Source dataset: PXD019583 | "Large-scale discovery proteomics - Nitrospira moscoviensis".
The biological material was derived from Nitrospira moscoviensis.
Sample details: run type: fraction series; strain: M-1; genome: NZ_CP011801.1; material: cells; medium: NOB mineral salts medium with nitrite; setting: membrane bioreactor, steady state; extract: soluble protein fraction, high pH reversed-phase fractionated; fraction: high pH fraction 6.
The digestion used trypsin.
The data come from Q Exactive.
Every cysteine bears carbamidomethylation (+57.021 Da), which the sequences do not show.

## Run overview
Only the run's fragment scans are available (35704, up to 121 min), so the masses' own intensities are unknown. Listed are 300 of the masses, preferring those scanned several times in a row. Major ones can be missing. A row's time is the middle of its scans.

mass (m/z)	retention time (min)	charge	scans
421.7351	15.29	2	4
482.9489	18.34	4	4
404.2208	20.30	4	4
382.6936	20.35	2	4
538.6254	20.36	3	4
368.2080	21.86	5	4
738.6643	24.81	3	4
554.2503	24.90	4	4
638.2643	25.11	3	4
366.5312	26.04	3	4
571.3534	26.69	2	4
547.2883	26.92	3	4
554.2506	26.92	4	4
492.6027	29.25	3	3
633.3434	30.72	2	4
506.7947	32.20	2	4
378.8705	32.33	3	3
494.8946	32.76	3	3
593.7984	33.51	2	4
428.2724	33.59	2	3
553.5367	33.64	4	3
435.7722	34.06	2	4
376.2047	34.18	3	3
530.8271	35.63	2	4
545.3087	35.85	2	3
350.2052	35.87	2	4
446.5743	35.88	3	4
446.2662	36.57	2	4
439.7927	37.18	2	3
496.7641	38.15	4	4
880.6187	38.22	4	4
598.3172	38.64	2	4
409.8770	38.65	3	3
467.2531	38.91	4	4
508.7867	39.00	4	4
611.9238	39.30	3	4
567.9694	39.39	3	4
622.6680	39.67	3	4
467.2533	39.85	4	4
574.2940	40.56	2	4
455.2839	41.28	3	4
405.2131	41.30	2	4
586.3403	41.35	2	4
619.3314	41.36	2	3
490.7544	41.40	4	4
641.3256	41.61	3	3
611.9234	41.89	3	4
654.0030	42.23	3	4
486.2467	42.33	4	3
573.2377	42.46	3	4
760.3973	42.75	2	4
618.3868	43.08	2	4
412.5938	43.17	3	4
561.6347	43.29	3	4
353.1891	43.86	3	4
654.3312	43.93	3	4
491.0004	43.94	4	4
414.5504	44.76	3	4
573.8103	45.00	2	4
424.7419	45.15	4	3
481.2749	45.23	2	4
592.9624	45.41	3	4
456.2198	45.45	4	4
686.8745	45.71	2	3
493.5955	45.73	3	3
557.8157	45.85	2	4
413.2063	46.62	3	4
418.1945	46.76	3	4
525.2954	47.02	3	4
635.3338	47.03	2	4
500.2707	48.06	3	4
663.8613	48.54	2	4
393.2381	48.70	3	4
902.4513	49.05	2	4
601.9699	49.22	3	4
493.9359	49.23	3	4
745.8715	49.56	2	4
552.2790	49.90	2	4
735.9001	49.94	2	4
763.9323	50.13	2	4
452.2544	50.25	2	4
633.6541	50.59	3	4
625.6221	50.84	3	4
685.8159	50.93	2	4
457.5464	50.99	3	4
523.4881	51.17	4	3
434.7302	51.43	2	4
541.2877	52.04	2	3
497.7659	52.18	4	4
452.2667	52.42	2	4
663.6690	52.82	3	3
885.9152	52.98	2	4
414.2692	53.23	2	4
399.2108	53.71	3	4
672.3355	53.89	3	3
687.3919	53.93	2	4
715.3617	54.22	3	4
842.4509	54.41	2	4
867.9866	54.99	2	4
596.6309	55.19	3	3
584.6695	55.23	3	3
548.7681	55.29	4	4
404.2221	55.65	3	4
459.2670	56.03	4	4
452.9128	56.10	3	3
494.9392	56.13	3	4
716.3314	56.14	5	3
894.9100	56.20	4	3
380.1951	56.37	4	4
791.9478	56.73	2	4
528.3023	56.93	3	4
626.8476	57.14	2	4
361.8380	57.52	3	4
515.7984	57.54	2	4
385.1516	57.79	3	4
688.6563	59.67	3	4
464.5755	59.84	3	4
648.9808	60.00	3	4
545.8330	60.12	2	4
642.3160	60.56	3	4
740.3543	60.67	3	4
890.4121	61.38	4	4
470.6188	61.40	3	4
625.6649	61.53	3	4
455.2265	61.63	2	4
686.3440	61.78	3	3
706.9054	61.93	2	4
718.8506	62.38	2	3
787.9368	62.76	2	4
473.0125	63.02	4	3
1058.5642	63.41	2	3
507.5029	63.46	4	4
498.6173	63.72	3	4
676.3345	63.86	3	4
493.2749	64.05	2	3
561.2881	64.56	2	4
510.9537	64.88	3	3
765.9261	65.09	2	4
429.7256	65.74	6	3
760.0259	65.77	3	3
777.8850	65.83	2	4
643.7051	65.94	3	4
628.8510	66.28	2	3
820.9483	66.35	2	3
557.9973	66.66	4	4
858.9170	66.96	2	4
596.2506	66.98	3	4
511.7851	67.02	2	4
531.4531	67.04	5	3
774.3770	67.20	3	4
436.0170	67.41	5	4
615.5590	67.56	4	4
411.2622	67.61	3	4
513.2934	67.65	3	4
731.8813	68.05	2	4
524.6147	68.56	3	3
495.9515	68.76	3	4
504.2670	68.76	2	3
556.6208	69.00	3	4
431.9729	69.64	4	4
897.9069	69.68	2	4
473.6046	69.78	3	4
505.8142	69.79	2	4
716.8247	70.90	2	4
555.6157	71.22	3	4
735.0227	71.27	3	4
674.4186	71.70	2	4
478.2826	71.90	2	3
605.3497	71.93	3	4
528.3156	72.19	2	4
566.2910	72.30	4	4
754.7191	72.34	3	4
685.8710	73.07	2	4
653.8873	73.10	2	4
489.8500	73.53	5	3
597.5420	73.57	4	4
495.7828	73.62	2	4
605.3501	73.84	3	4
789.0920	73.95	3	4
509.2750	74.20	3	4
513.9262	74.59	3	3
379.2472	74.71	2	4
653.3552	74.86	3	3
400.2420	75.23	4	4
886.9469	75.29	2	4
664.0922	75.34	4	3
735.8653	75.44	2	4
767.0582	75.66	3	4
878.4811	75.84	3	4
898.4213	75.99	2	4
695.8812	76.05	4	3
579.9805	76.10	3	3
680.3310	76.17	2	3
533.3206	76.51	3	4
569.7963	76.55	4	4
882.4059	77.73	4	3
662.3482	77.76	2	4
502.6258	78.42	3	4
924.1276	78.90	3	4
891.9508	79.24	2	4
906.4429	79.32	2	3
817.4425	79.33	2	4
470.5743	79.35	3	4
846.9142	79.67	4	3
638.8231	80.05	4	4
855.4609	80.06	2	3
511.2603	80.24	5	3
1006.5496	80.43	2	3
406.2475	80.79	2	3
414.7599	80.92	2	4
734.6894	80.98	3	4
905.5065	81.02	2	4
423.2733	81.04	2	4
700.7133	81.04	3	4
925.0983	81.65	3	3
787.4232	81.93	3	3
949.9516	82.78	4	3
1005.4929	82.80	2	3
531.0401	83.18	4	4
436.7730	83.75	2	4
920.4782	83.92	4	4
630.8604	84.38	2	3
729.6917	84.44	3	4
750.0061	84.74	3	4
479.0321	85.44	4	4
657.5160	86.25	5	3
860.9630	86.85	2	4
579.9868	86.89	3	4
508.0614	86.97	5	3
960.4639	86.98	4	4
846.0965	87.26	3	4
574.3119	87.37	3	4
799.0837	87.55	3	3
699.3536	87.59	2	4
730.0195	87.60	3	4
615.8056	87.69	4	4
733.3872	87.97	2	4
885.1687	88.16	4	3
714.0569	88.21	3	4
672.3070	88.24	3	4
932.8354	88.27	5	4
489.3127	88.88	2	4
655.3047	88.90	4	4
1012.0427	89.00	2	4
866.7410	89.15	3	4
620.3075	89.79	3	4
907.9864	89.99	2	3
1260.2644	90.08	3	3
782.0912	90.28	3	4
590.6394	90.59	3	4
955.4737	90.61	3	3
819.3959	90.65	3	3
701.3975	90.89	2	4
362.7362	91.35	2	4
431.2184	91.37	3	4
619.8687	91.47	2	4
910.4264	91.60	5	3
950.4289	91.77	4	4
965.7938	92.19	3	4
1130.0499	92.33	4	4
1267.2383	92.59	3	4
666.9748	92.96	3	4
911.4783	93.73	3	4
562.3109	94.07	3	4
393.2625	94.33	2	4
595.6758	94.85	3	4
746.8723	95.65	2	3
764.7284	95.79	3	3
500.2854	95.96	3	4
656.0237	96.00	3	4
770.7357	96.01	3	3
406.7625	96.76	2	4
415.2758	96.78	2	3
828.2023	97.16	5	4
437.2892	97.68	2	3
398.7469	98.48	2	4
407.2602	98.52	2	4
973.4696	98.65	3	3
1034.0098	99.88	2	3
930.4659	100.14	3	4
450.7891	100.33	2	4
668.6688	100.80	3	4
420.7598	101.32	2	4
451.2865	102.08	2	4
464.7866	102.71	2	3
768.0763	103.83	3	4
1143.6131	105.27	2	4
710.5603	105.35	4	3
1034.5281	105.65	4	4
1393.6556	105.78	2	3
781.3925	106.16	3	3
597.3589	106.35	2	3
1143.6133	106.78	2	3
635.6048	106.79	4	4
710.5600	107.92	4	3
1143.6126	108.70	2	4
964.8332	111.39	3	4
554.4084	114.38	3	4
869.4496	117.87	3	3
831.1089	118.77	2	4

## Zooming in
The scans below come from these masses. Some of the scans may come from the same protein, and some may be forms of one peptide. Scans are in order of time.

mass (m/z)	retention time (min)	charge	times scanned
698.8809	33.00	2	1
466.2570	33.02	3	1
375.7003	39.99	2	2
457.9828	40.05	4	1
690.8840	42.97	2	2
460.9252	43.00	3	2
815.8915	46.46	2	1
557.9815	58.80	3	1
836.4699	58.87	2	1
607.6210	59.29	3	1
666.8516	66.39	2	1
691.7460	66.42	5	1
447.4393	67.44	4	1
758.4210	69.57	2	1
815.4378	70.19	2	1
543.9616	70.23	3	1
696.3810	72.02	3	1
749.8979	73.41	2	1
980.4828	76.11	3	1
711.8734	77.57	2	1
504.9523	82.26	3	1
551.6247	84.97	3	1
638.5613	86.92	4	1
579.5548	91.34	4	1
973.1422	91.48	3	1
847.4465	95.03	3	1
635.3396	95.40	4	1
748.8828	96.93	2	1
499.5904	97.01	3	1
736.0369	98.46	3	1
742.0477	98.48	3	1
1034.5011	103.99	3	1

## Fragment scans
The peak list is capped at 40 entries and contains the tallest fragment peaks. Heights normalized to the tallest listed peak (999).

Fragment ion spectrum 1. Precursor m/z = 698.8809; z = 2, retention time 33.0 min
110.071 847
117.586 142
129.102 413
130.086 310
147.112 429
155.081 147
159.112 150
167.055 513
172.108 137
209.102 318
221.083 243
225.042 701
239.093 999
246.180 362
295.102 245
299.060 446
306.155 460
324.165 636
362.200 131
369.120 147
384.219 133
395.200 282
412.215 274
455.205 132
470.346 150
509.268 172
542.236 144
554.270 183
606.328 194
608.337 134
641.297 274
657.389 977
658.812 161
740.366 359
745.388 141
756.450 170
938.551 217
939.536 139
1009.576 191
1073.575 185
Fragment annotation: {"147.112": "y1+", "246.180": "y2+", "657.389": "y7+", "756.450": "y8+", "324.165": "b3+", "395.200": "b4+", "542.236": "b5+", "740.366": "b7+", "129.102": "y1-H2O+", "130.086": "y1-NH3+", "306.155": "b3-H2O+", "159.112": "a2+", "155.081": "internal PG", "209.102": "internal HA", "412.215": "internal PGSGL", "455.205": "internal VHAM(ox)", "110.071": "H immonium"}
Best match: SVHAM(ox)VVPGSGLVK - confident

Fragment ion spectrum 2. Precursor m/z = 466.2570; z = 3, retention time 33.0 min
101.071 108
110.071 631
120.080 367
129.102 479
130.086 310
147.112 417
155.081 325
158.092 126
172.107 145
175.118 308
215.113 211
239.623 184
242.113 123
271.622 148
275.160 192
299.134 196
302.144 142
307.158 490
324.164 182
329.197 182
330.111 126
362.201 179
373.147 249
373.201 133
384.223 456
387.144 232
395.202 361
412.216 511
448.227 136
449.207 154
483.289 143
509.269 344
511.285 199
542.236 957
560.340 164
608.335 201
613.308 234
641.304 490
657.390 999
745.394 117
The same neutral mass as scan 1, at another charge and at about the same time. Recurring here: scan 1's b3+, b4+, b5+, y1+ and y7+.
Fragment annotation: {"147.112": "y1+", "560.340": "y6+", "657.390": "y7+", "329.197": "y7++", "324.164": "b3+", "395.202": "b4+", "542.236": "b5+", "271.622": "b5++", "641.304": "b6+", "129.102": "y1-H2O+", "130.086": "y1-NH3+", "613.308": "a6+", "155.081": "internal PG", "242.113": "internal PGS", "299.134": "internal PGSG", "412.216": "internal PGSGL", "511.285": "internal PGSGLV", "110.071": "H immonium"}
Best match: SVHAM(ox)VVPGSGLVK - confident

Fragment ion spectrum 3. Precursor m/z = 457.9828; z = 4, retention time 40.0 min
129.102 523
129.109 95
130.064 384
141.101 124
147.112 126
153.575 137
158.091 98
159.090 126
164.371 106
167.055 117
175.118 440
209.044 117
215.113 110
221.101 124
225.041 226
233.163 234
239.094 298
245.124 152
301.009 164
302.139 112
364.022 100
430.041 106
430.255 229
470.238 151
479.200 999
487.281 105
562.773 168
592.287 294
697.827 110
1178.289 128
Fragment annotation: {"175.118": "y1+", "479.200": "y4+", "592.287": "y5+", "470.238": "b8++", "562.773": "b10++", "158.091": "y1-NH3+", "245.124": "y2-NH3+"}
Best match: AKLTHQEMANLIGCSR - fairly confident

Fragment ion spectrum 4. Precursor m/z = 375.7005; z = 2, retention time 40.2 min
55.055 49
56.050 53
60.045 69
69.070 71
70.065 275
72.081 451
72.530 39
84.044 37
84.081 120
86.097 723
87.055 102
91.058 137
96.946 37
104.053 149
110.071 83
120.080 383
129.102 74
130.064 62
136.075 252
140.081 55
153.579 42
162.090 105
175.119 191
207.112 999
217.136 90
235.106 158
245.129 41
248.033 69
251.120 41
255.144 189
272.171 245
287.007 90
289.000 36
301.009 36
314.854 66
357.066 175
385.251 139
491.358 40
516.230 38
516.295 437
Fragment annotation: no assignments
Best match: no peptide assigned

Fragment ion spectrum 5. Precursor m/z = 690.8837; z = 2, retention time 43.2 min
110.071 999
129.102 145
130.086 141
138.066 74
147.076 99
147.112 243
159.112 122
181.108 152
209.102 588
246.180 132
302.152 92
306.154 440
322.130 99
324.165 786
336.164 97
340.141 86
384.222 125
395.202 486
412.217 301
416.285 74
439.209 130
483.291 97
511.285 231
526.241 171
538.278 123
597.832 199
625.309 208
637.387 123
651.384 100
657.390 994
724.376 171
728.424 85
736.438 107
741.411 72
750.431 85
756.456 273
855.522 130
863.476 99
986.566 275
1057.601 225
Relative to scan 1, this peptide measures about 15.99 Da lighter. Shared peaks include that scan's b3+, b4+, y1+, y2+, y7+ and y8+. Moved by the same mass: that scan's b5+ to 526.241, b7+ to 724.376.
Fragment annotation: {"147.112": "y1+", "246.180": "y2+", "416.285": "y4+", "657.390": "y7+", "756.456": "y8+", "855.522": "y9+", "986.566": "y10+", "1057.601": "y11+", "597.832": "y12++", "324.165": "b3+", "395.202": "b4+", "526.241": "b5+", "625.309": "b6+", "724.376": "b7+", "129.102": "y1-H2O+", "130.086": "y1-NH3+", "306.154": "b3-H2O+", "159.112": "a2+", "181.108": "internal HA-CO", "209.102": "internal HA", "302.152": "internal AMV", "340.141": "internal HAM", "412.217": "internal PGSGL", "439.209": "internal VHAM", "511.285": "internal PGSGLV", "110.071": "H immonium"}
Best match: SVHAMVVPGSGLVK - confident

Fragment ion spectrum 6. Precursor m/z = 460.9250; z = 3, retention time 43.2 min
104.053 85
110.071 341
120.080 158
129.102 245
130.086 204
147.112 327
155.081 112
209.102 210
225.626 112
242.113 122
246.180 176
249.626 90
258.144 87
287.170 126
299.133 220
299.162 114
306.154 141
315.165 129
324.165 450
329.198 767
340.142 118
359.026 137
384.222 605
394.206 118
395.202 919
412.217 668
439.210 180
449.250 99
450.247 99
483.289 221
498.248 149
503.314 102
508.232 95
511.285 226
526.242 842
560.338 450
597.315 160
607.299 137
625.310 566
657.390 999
The same neutral mass as scan 5, in a different charge state and at about the same time. Shared peaks include that scan's b3+, b4+, b5+, b6+, y1+, y2+ and y7+.
Fragment annotation: {"147.112": "y1+", "246.180": "y2+", "503.314": "y5+", "560.338": "y6+", "657.390": "y7+", "329.198": "y7++", "324.165": "b3+", "395.202": "b4+", "526.242": "b5+", "625.310": "b6+", "129.102": "y1-H2O+", "130.086": "y1-NH3+", "306.154": "b3-H2O+", "508.232": "b5-H2O+", "607.299": "b6-H2O+", "498.248": "a5+", "597.315": "a6+", "155.081": "internal PG", "209.102": "internal HA", "242.113": "internal PGS", "258.144": "internal SGL", "299.133": "internal PGSG", "315.165": "internal GSGL", "340.142": "internal HAM", "412.217": "internal PGSGL", "439.210": "internal VHAM", "511.285": "internal PGSGLV", "104.053": "M immonium", "110.071": "H immonium"}
Best match: SVHAMVVPGSGLVK - confident

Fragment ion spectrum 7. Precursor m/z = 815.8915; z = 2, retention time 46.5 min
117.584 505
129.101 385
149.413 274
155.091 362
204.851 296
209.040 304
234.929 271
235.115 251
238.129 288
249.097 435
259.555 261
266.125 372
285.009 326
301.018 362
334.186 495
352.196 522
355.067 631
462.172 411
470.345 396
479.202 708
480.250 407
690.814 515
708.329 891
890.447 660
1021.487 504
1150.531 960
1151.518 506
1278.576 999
Fragment annotation: {"479.202": "y4+", "890.447": "y8+", "1021.487": "y9+", "1150.531": "y10+", "1278.576": "y11+", "708.329": "y12++", "352.196": "b3+", "480.250": "b4+", "462.172": "y4-NH3+", "334.186": "b3-H2O+", "238.129": "internal HQ-CO", "266.125": "internal HQ"}
Best match: LTHQEMANLIGCSR selected as M+1 - fairly confident

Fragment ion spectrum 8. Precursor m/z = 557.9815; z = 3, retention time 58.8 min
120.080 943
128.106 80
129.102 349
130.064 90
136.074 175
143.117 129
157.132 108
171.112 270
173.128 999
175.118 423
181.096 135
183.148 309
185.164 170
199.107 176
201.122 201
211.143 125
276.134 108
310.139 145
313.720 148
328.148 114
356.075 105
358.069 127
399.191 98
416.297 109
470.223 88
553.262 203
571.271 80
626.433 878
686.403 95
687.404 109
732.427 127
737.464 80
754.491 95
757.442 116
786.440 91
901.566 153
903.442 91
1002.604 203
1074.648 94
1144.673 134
Fragment annotation: {"175.118": "y1+", "416.297": "y3+", "626.433": "y5+", "313.720": "y5++", "754.491": "y6+", "901.566": "y7+", "1002.604": "y8+", "1144.673": "y10+", "201.122": "b2+", "737.464": "y6-NH3+", "173.128": "a2+", "171.112": "internal PT-CO", "181.096": "internal PT-H2O", "183.148": "internal LP-CO", "199.107": "internal PT", "211.143": "internal LP", "276.134": "internal FQ", "310.139": "internal PTE-H2O", "328.148": "internal PTE", "470.223": "internal PTEAA", "571.271": "internal PTEAAT", "120.080": "F immonium"}
Best match: SLPTEAATFQPILKR - confident

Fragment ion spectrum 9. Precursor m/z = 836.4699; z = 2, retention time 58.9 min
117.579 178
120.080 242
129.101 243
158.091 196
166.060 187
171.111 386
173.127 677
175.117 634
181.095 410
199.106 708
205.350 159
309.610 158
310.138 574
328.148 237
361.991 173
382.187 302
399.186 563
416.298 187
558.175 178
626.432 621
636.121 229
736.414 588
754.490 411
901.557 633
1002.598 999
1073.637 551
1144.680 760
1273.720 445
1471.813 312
Same neutral mass as scan 8, at another charge and at about the same time. The peaks in common include scan 8's y1+, y3+, y5+, y6+, y7+, y8+ and y10+.
Fragment annotation: {"175.117": "y1+", "416.298": "y3+", "626.432": "y5+", "754.490": "y6+", "901.557": "y7+", "1002.598": "y8+", "1073.637": "y9+", "1144.680": "y10+", "1273.720": "y11+", "1471.813": "y13+", "736.414": "y13++", "158.091": "y1-NH3+", "173.127": "a2+", "171.111": "internal PT-CO", "181.095": "internal PT-H2O", "199.106": "internal PT", "310.138": "internal PTE-H2O", "328.148": "internal PTE", "399.186": "internal PTEA", "120.080": "F immonium"}
Best match: SLPTEAATFQPILKR - confident

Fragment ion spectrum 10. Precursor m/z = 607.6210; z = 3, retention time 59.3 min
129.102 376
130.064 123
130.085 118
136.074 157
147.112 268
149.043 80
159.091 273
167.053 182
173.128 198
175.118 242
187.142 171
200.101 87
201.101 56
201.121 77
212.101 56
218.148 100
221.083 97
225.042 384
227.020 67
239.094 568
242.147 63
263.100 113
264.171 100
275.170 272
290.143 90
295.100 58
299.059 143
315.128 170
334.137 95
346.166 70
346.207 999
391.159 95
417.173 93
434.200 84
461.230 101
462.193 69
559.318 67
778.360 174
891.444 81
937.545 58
Fragment annotation: {"175.118": "y1+", "290.143": "y2+", "778.360": "y7+", "891.444": "y8+", "159.091": "W immonium"}
Best match: AAQTWDAWIGTSKDDR - fairly confident

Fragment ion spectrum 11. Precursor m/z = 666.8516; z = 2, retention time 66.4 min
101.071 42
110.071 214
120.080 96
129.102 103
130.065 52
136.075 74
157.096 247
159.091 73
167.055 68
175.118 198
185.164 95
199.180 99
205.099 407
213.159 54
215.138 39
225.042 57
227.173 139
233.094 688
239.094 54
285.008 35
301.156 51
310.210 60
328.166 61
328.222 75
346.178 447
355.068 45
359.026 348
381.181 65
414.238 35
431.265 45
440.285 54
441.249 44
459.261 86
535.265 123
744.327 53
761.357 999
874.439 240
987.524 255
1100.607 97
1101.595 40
Fragment annotation: {"175.118": "y1+", "535.265": "y4+", "761.357": "y6+", "381.181": "y6++", "874.439": "y7+", "987.524": "y8+", "1100.607": "y9+", "233.094": "b2+", "346.178": "b3+", "459.261": "b4+", "744.327": "y6-NH3+", "328.166": "b3-H2O+", "441.249": "b4-H2O+", "205.099": "a2+", "431.265": "a4+", "199.180": "internal IL-CO", "227.173": "internal IL", "101.071": "Q immonium"}
Best match: TMILLPETMQR - confident

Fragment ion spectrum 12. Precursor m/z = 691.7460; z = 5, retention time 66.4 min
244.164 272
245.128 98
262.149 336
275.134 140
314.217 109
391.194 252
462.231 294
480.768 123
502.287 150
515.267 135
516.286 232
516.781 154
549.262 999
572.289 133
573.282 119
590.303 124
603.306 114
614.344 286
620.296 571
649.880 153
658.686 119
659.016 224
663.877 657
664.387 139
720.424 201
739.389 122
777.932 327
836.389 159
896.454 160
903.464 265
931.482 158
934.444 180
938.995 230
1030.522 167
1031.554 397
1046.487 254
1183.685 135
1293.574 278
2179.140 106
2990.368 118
Fragment annotation: {"262.149": "y2+", "391.194": "y3+", "462.231": "y4+", "549.262": "y5+", "275.134": "y5++", "620.296": "y6+", "934.444": "y9+", "1293.574": "y12+", "836.389": "y16++", "314.217": "b3+", "480.768": "b9++", "1031.554": "b10+", "516.286": "b10++", "614.344": "b12++", "663.877": "b13++", "720.424": "b14++", "777.932": "b15++", "245.128": "y2-NH3+"}
Best match: KGKPIPSDHAPVVIDLDSPGHPFDAGWASAESR selected as M+1 - fairly confident

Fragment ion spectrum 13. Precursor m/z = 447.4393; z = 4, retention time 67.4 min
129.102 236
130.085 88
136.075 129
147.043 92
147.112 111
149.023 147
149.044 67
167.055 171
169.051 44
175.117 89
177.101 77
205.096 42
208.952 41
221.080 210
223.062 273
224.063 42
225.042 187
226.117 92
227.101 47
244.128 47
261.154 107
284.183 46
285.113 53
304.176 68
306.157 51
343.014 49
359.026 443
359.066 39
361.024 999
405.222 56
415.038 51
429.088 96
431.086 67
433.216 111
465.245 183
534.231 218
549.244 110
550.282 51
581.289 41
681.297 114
Fragment annotation: {"175.117": "y1+", "433.216": "b4+"}
Best match: LFDGMSPSEMQEMER - tentative

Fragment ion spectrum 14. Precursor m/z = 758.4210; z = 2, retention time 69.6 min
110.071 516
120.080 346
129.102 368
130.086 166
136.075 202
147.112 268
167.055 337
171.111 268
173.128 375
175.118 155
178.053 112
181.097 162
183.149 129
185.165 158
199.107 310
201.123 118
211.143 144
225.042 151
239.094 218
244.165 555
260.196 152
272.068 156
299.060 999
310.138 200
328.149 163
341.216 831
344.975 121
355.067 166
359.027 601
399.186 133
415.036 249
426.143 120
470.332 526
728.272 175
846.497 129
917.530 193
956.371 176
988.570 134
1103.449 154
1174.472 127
Compared with scan 8, the neutral mass is about 156.10 Da lighter. Recurring here: that scan's b2+. Moved by the same mass: that scan's y3+ to 260.196 (y2+ here), y5+ to 470.332 (y4+ here), y8+ to 846.497 (y7+ here), y10+ to 988.570 (y9+ here).
Fragment annotation: {"147.112": "y1+", "260.196": "y2+", "470.332": "y4+", "846.497": "y7+", "917.530": "y8+", "988.570": "y9+", "201.123": "b2+", "129.102": "y1-H2O+", "130.086": "y1-NH3+", "173.128": "a2+", "310.138": "internal PTE-H2O", "328.149": "internal PTE", "399.186": "internal PTEA", "120.080": "F immonium"}
Best match: SLPTEAATFQPILK - confident

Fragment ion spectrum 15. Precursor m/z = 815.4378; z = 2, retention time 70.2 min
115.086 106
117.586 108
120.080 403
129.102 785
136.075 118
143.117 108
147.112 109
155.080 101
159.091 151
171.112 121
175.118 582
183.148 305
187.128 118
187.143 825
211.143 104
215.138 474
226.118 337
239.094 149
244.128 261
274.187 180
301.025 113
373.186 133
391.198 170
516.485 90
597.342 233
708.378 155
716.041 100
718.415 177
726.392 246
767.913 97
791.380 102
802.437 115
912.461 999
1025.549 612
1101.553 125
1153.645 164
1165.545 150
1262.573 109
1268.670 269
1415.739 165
Fragment annotation: {"175.118": "y1+", "274.187": "y2+", "597.342": "y5+", "726.392": "y6+", "912.461": "y7+", "1025.549": "y8+", "1153.645": "y9+", "1268.670": "y10+", "1415.739": "y11+", "708.378": "y11++", "215.138": "b2+", "718.415": "b6+", "187.143": "a2+", "244.128": "internal DK", "391.198": "internal FDK", "120.080": "F immonium", "159.091": "W immonium"}
Best match: TLFDKIWESHVVR - confident

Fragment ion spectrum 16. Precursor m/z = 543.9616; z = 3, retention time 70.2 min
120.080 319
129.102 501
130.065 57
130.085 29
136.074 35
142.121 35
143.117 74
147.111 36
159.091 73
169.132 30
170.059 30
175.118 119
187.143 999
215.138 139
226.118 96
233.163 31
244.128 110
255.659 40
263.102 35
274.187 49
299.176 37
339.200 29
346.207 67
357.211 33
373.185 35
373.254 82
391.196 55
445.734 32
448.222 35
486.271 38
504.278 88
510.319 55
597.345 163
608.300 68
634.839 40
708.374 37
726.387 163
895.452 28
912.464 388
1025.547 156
Same neutral mass as scan 15, at another charge and at about the same time. The peaks in common include that scan's b2+, y1+, y2+, y5+, y6+, y7+, y8+ and y11++.
Fragment annotation: {"175.118": "y1+", "274.187": "y2+", "373.254": "y3+", "255.659": "y4++", "597.345": "y5+", "299.176": "y5++", "726.387": "y6+", "912.464": "y7+", "1025.547": "y8+", "634.839": "y10++", "708.374": "y11++", "215.138": "b2+", "448.222": "y7-NH3++", "504.278": "y8-H2O++", "187.143": "a2+", "244.128": "internal DK", "263.102": "internal FD", "357.211": "internal DKI", "391.196": "internal FDK", "120.080": "F immonium", "159.091": "W immonium"}
Best match: TLFDKIWESHVVR - confident

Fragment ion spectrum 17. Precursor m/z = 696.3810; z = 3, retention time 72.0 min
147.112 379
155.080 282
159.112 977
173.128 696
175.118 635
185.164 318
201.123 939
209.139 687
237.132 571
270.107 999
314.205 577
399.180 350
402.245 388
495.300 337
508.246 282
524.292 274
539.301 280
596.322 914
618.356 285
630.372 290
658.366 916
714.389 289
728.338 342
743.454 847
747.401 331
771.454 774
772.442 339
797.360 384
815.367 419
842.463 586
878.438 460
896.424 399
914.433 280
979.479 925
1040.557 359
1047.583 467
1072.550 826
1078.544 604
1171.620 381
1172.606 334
Fragment annotation: {"147.112": "y1+", "1047.583": "y9+", "524.292": "y9++", "495.300": "b4+", "658.366": "b5+", "771.454": "b6+", "1040.557": "b9+", "630.372": "a5+", "743.454": "a6+"}
Best match: RQPLYLPGDPSNNVYLLK - fairly confident
Probably co-isolated: HVEAAGYSVVTEFVGHGIGR [z=3] - y1+ 175.118, b2+ 237.132, y4+ 402.245, y5+ 539.301, y6+ 596.322, b7+ 728.338, b8+ 815.367, y8+ 842.463, b9+ 914.433, y10+ 1072.550, y11+ 1171.620

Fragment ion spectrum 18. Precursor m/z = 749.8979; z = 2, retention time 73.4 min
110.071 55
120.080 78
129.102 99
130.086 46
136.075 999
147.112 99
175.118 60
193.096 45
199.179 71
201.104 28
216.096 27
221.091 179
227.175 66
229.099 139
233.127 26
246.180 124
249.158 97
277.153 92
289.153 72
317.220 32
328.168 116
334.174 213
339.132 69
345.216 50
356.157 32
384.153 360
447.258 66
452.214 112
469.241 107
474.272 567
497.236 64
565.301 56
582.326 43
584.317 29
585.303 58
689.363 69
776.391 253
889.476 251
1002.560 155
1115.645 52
Fragment annotation: {"147.112": "y1+", "246.180": "y2+", "474.272": "y4+", "689.363": "y6+", "776.391": "y7+", "889.476": "y8+", "1002.560": "y9+", "1115.645": "y10+", "221.091": "b2+", "384.153": "b3+", "497.236": "b4+", "129.102": "y1-H2O+", "130.086": "y1-NH3+", "585.303": "y5-NH3+", "193.096": "a2+", "356.157": "a3+", "469.241": "a4+", "199.179": "internal LL-CO", "201.104": "internal PM-CO", "216.096": "internal SQ", "227.175": "internal LL", "229.099": "internal PM", "249.158": "internal YL-CO", "277.153": "internal YL", "328.168": "internal PMV", "334.174": "internal GYL", "447.258": "internal GYLL", "136.075": "Y immonium"}
Best match: YGYLLLSSQPMVK - confident

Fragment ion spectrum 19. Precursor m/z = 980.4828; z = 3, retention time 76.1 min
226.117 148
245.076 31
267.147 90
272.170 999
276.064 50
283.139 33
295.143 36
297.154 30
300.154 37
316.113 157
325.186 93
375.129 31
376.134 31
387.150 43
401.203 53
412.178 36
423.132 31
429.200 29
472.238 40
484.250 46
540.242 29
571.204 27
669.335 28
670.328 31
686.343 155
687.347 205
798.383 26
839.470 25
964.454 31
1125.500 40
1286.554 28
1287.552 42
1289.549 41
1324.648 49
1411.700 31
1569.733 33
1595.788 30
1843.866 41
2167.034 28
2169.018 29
Fragment annotation: {"272.170": "y2+", "484.250": "y4+", "839.470": "y7+", "316.113": "b3+", "429.200": "b4+", "401.203": "a4+", "226.117": "internal PQ", "245.076": "internal ED", "297.154": "internal APQ", "300.154": "internal DIA", "325.186": "internal PQV"}
Best match: AEDIAPQVSWGTSPGMVTGVDQKVPDPR selected as M+2 - tentative

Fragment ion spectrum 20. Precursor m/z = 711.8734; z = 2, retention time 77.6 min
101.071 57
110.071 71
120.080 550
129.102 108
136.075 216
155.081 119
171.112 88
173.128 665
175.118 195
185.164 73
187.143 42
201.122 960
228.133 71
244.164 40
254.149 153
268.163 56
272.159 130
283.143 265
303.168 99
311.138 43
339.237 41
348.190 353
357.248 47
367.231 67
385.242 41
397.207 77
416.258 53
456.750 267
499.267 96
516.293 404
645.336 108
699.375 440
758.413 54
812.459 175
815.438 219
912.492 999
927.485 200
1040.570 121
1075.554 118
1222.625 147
Fragment annotation: {"175.118": "y1+", "516.293": "y4+", "645.336": "y5+", "758.413": "y6+", "815.438": "y7+", "912.492": "y8+", "456.750": "y8++", "1075.554": "y9+", "1222.625": "y10+", "201.122": "b2+", "348.190": "b3+", "499.267": "y4-NH3+", "173.128": "a2+", "155.081": "internal PG", "171.112": "internal GI", "268.163": "internal PGI", "283.143": "internal FY-CO", "311.138": "internal FY", "397.207": "internal PGIE", "120.080": "F immonium", "136.075": "Y immonium"}
Best match: TVFYPGIEPMLR - confident

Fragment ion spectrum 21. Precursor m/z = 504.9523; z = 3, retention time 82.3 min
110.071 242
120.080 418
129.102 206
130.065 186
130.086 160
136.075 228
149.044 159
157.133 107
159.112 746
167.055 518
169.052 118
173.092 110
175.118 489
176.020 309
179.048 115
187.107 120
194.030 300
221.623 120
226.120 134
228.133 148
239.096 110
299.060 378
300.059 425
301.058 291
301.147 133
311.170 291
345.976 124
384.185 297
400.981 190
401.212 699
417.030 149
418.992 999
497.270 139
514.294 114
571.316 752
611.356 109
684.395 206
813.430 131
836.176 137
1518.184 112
Fragment annotation: {"175.118": "y1+", "401.212": "y3+", "514.294": "y4+", "571.316": "y5+", "684.395": "y6+", "187.107": "b2+", "301.147": "b3+", "384.185": "y3-NH3+", "497.270": "b5-H2O+", "159.112": "a2+"}
Best match: SVNLTLAELGLPER selected as M+1 - confident

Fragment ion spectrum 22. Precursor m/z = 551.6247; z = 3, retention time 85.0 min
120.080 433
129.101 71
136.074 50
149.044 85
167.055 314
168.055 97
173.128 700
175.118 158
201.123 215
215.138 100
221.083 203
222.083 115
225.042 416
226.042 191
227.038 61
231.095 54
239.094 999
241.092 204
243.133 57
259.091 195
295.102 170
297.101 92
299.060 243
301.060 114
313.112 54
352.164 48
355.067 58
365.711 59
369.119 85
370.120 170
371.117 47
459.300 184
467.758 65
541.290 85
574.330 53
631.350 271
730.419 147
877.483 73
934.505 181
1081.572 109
Fragment annotation: {"175.118": "y1+", "459.300": "y4+", "574.330": "y5+", "631.350": "y6+", "730.419": "y7+", "365.711": "y7++", "877.483": "y8+", "934.505": "y9+", "467.758": "y9++", "1081.572": "y10+", "541.290": "y10++", "201.123": "b2+", "173.128": "a2+", "352.164": "internal FGF", "120.080": "F immonium"}
Best match: SLEEIFGFVGDGVKR - confident

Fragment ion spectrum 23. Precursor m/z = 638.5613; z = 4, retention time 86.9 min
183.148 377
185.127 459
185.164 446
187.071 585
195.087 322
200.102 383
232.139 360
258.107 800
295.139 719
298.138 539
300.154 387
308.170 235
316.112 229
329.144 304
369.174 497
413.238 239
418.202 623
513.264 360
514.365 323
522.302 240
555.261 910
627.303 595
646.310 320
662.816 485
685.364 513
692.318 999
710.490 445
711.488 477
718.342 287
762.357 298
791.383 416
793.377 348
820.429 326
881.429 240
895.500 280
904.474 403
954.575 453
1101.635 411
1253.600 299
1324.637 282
Fragment annotation: {"232.139": "y2+", "418.202": "y4+", "555.261": "y5+", "692.318": "y6+", "791.383": "y7+", "904.474": "y8+", "1253.600": "y11+", "627.303": "y11++", "1324.637": "y12+", "662.816": "y12++", "762.357": "y14++", "185.127": "b2+", "300.154": "b3+", "513.264": "b6+", "881.429": "b10+", "718.342": "y13-NH3++", "187.071": "internal AD", "195.087": "internal HG", "200.102": "internal AQ", "258.107": "internal ADA", "298.138": "internal PAE", "329.144": "internal ADAA", "369.174": "internal APAE"}
Best match: LADAAAPAEAFAQAGYELVHHGEGR - confident

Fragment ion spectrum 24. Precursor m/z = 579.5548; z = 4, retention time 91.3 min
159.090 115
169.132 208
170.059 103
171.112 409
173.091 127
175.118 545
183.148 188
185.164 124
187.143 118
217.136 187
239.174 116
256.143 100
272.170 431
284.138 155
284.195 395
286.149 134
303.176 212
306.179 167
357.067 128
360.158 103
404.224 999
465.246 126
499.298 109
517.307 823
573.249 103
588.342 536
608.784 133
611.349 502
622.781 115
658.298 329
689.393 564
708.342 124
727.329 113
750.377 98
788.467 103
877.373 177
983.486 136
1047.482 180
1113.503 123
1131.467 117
Fragment annotation: {"175.118": "y1+", "303.176": "y2+", "404.224": "y3+", "517.307": "y4+", "588.342": "y5+", "689.393": "y6+", "171.112": "b2+", "284.195": "b3+", "658.298": "b11++", "286.149": "y2-NH3+", "499.298": "y4-H2O+", "173.091": "internal TA", "360.158": "internal LMD"}
Best match: GILMDEFKHEDVLVTALTQR - confident

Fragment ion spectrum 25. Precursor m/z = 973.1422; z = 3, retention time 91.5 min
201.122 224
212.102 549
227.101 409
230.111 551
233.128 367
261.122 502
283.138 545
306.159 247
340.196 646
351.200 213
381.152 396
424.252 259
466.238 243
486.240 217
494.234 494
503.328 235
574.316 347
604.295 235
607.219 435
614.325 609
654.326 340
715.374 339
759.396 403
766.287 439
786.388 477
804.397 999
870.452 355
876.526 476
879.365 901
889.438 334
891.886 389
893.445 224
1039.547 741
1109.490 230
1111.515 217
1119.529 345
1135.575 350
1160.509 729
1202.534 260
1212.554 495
Fragment annotation: no assignments
Best match: not identified

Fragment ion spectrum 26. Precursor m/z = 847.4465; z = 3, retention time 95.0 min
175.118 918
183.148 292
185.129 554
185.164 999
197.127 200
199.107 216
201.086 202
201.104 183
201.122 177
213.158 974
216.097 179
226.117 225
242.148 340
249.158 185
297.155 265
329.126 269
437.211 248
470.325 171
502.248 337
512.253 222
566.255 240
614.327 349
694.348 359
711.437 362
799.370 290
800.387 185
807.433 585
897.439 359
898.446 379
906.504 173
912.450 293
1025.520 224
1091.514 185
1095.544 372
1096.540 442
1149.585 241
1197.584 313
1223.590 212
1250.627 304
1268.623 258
Fragment annotation: {"175.118": "y1+", "437.211": "y3+", "566.255": "y4+", "694.348": "y5+", "807.433": "y6+", "906.504": "y7+", "1149.585": "y9+", "1250.627": "y10+", "1025.520": "y17++", "213.158": "b2+", "185.164": "a2+"}
Best match: IVIYNKDTIDLTDQVIKEFDR selected as M+2 - leaning; IVIYN(deam)KDTIDLTDQVIKEFDR selected as M+1 - doubtful
Deamidation and a 13C precursor both add about 1 Da.

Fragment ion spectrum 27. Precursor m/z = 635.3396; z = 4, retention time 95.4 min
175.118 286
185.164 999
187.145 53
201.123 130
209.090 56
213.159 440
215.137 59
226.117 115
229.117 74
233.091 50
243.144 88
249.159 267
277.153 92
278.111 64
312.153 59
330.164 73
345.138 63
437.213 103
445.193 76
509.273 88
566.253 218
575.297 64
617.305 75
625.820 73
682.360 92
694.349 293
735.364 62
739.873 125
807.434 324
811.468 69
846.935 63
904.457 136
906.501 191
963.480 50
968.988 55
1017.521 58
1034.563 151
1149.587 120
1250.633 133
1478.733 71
Fragment annotation: {"175.118": "y1+", "437.213": "y3+", "566.253": "y4+", "694.349": "y5+", "807.434": "y6+", "906.501": "y7+", "1034.563": "y8+", "1149.587": "y9+", "575.297": "y9++", "1250.633": "y10+", "625.820": "y10++", "682.360": "y11++", "1478.733": "y12+", "739.873": "y12++", "846.935": "y14++", "904.457": "y15++", "213.159": "b2+", "509.273": "y8-NH3++", "617.305": "y10-NH3++", "185.164": "a2+", "187.145": "internal TI-CO", "201.123": "internal ID-CO", "215.137": "internal TI", "229.117": "internal ID", "243.144": "internal NK", "249.159": "internal IY-CO", "277.153": "internal IY", "278.111": "internal YN", "312.153": "internal DTI-H2O", "330.164": "internal DTI", "345.138": "internal TDQ", "445.193": "internal DTID"}
Best match: IVIYNKDTIDLTDQVIKEFDR - confident

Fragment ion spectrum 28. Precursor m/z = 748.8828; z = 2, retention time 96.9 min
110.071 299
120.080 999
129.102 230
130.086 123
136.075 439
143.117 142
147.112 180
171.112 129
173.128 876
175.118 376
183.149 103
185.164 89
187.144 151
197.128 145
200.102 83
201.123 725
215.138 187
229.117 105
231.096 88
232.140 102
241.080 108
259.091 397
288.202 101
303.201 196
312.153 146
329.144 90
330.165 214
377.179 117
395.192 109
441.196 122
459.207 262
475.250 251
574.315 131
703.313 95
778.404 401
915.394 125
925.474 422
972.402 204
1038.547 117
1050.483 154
Against scan 22, the neutral mass is about 156.10 Da lighter. The peaks in common include that scan's b2+. Shifted by that mass: scan 22's y4+ to 303.201 (y3+ here), y6+ to 475.250 (y5+ here), y7+ to 574.315 (y6+ here), y9+ to 778.404 (y8+ here), y10+ to 925.474 (y9+ here).
Fragment annotation: {"147.112": "y1+", "303.201": "y3+", "475.250": "y5+", "574.315": "y6+", "778.404": "y8+", "925.474": "y9+", "201.123": "b2+", "330.165": "b3+", "459.207": "b4+", "129.102": "y1-H2O+", "130.086": "y1-NH3+", "312.153": "b3-H2O+", "441.196": "b4-H2O+", "173.128": "a2+", "231.096": "internal EE-CO", "241.080": "internal EE-H2O", "259.091": "internal EE", "329.144": "internal VGDG", "120.080": "F immonium"}
Best match: SLEEIFGFVGDGVK - confident

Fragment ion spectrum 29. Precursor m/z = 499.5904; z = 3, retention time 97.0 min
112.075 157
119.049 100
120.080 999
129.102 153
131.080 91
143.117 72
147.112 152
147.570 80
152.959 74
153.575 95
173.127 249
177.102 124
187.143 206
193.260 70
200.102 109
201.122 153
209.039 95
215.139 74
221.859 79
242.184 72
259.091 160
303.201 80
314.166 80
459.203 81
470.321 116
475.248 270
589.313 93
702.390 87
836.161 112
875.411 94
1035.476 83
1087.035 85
The same neutral mass as scan 28, in a different charge state and at about the same time. The peaks in common include scan 28's b2+, b4+, y1+, y3+ and y5+.
Fragment annotation: {"147.112": "y1+", "303.201": "y3+", "475.248": "y5+", "201.122": "b2+", "459.203": "b4+", "129.102": "y1-H2O+", "173.127": "a2+", "259.091": "internal EE", "120.080": "F immonium"}
Best match: SLEEIFGFVGDGVK - fairly confident

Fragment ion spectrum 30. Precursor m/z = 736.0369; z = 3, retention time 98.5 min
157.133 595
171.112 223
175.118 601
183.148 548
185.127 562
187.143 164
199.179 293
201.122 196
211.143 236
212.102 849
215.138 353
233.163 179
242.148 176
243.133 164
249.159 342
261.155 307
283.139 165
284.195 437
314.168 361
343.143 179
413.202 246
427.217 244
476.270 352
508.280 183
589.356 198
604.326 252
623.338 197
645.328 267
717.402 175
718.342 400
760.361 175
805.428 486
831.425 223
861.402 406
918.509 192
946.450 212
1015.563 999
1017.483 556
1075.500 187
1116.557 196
Fragment annotation: {"476.270": "y4+", "589.356": "y5+", "805.428": "y7+", "918.509": "y8+", "1015.563": "y9+", "508.280": "y9++", "185.127": "b2+", "314.168": "b3+", "760.361": "b7-H2O+", "157.133": "a2+", "242.148": "internal GLA", "283.139": "internal APN", "343.143": "internal PNM", "427.217": "internal PITD"}
Best match: ALEYMGLAPNMPITDITIDK - fairly confident

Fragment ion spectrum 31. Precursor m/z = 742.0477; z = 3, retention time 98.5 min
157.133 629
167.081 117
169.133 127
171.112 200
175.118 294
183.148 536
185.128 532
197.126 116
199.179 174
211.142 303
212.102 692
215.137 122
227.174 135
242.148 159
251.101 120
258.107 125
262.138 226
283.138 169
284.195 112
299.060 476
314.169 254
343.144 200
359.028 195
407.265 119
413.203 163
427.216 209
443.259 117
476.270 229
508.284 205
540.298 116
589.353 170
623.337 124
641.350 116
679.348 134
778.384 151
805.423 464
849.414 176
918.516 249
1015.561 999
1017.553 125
Fragment annotation: {"262.138": "y2+", "476.270": "y4+", "589.353": "y5+", "805.423": "y7+", "918.516": "y8+", "1015.561": "y9+", "508.284": "y9++", "185.128": "b2+", "314.169": "b3+", "778.384": "b7+", "849.414": "b8+", "157.133": "a2+", "171.112": "internal GL", "183.148": "internal PI-CO", "197.126": "internal IT-H2O", "211.142": "internal PI", "212.102": "internal PN", "215.137": "internal IT", "242.148": "internal GLA", "283.138": "internal APN", "427.216": "internal PITD", "540.298": "internal PITDI", "641.350": "internal PITDIT"}
Best match: ALEYMGLAPNM(ox)PITDITIDK selected as M+2 - fairly confident; ALEYM(ox)GLAPNMPITDITIDK selected as M+2 - doubtful
The site of the modification is ambiguous.

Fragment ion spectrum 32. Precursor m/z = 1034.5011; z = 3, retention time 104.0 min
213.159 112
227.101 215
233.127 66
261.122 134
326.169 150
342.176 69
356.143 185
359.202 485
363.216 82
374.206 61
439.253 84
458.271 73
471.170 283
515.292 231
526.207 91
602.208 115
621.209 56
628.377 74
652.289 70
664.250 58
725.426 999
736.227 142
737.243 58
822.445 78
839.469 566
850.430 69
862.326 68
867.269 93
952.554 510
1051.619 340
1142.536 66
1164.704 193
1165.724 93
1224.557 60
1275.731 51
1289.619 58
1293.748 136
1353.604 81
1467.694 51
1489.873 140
Fragment annotation: no assignments
Best match: unassigned

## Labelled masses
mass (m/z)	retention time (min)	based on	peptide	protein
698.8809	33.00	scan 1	SVHAM(ox)VVPGSGLVK	leuC
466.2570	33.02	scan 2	SVHAM(ox)VVPGSGLVK	leuC
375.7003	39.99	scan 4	unlabelled	-
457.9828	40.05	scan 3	AKLTHQEMANLIGCSR	Transcriptional regulator (A0A0K2GHS5)
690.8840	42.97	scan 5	SVHAMVVPGSGLVK	leuC
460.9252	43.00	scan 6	SVHAMVVPGSGLVK	leuC
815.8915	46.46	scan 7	LTHQEMANLIGCSR selected as M+1	Transcriptional regulator (A0A0K2GHS5)
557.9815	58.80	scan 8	SLPTEAATFQPILKR	Putative Glycosyl transferase, family 39 (A0A0K2GIN5)
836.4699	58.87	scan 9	SLPTEAATFQPILKR	Putative Glycosyl transferase, family 39 (A0A0K2GIN5)
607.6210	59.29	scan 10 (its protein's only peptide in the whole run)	AAQTWDAWIGTSKDDR	Lipoprotein (A0A0K2GCW3) (rests on one peptide)
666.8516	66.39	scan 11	TMILLPETMQR	Putative Glycosyl transferase, family 39 (A0A0K2GIN5)
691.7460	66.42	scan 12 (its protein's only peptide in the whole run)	KGKPIPSDHAPVVIDLDSPGHPFDAGWASAESR selected as M+1	Exodeoxyribonuclease III Xth (A0A0K2GA03) (rests on one peptide)
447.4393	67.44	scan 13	LFDGMSPSEMQEMER (uncertain)	Transcriptional regulator (A0A0K2GHS5), if the peptide is right
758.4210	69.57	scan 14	SLPTEAATFQPILK	Putative Glycosyl transferase, family 39 (A0A0K2GIN5)
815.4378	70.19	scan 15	TLFDKIWESHVVR	leuC
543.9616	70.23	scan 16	TLFDKIWESHVVR	leuC
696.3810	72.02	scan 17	RQPLYLPGDPSNNVYLLK	Transcriptional regulator (A0A0K2GHS5)
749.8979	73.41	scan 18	YGYLLLSSQPMVK	Putative Glycosyl transferase, family 39 (A0A0K2GIN5)
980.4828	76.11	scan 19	AEDIAPQVSWGTSPGMVTGVDQKVPDPR selected as M+2 (uncertain)	leuC, if the peptide is right
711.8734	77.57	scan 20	TVFYPGIEPMLR	phosphoglycolate phosphatase (A0A0K2GJ61)
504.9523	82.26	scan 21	SVNLTLAELGLPER selected as M+1	phosphoglycolate phosphatase (A0A0K2GJ61)
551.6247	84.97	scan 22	SLEEIFGFVGDGVKR	phosphoglycolate phosphatase (A0A0K2GJ61)
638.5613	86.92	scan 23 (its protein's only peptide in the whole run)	LADAAAPAEAFAQAGYELVHHGEGR	Exodeoxyribonuclease III Xth (A0A0K2GA03) (rests on one peptide)
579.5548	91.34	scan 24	GILMDEFKHEDVLVTALTQR	Rubrerythrin diiron-binding domain-containing protein (A0A0K2G951)
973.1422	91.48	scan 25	unlabelled	-
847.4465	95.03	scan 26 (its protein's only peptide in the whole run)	IVIYNKDTIDLTDQVIKEFDR selected as M+2 (uncertain)	Putative Periplasmic chaperone Skp (A0A0K2GB62) (rests on one peptide)
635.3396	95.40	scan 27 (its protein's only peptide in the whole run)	IVIYNKDTIDLTDQVIKEFDR	Putative Periplasmic chaperone Skp (A0A0K2GB62) (rests on one peptide)
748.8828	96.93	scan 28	SLEEIFGFVGDGVK	phosphoglycolate phosphatase (A0A0K2GJ61)
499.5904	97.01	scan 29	SLEEIFGFVGDGVK	phosphoglycolate phosphatase (A0A0K2GJ61)
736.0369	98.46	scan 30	ALEYMGLAPNMPITDITIDK	leuC
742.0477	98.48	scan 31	ALEYMGLAPNM(ox)PITDITIDK selected as M+2 (site uncertain)	leuC
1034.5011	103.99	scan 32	unlabelled	-

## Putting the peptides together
- Scans 1, 2, 5, 6, 15, 16, 30 and 31: 3 peptides of 3-isopropylmalate dehydratase large subunit (leuC, A0A0K2GK01). These scans cover residues 5-17, 323-342 and 371-384 of its 467 residues. Scan 19 may belong here too.
- Scans 3, 7 and 17: 3 peptides of Transcriptional regulator (NITMOv2_4136, A0A0K2GHS5). These scans cover residues 44-61 and 183-198 of its 234 residues. Scan 13 may belong here too.
- Scans 8, 9, 11, 14 and 18: 4 peptides of Putative Glycosyl transferase, family 39 (NITMOv2_4436, A0A0K2GIN5). These scans cover residues 520-558 of its 576 residues.
- Scans 12 and 23: 2 peptides of Exodeoxyribonuclease III Xth (NITMOv2_1379, A0A0K2GA03). These scans cover residues 37-61 and 252-284 of its 291 residues.
- Scans 20, 21, 22, 28 and 29: 4 peptides of phosphoglycolate phosphatase (NITMOv2_4604, A0A0K2GJ61). These scans cover residues 28-56 and 89-100 of its 216 residues.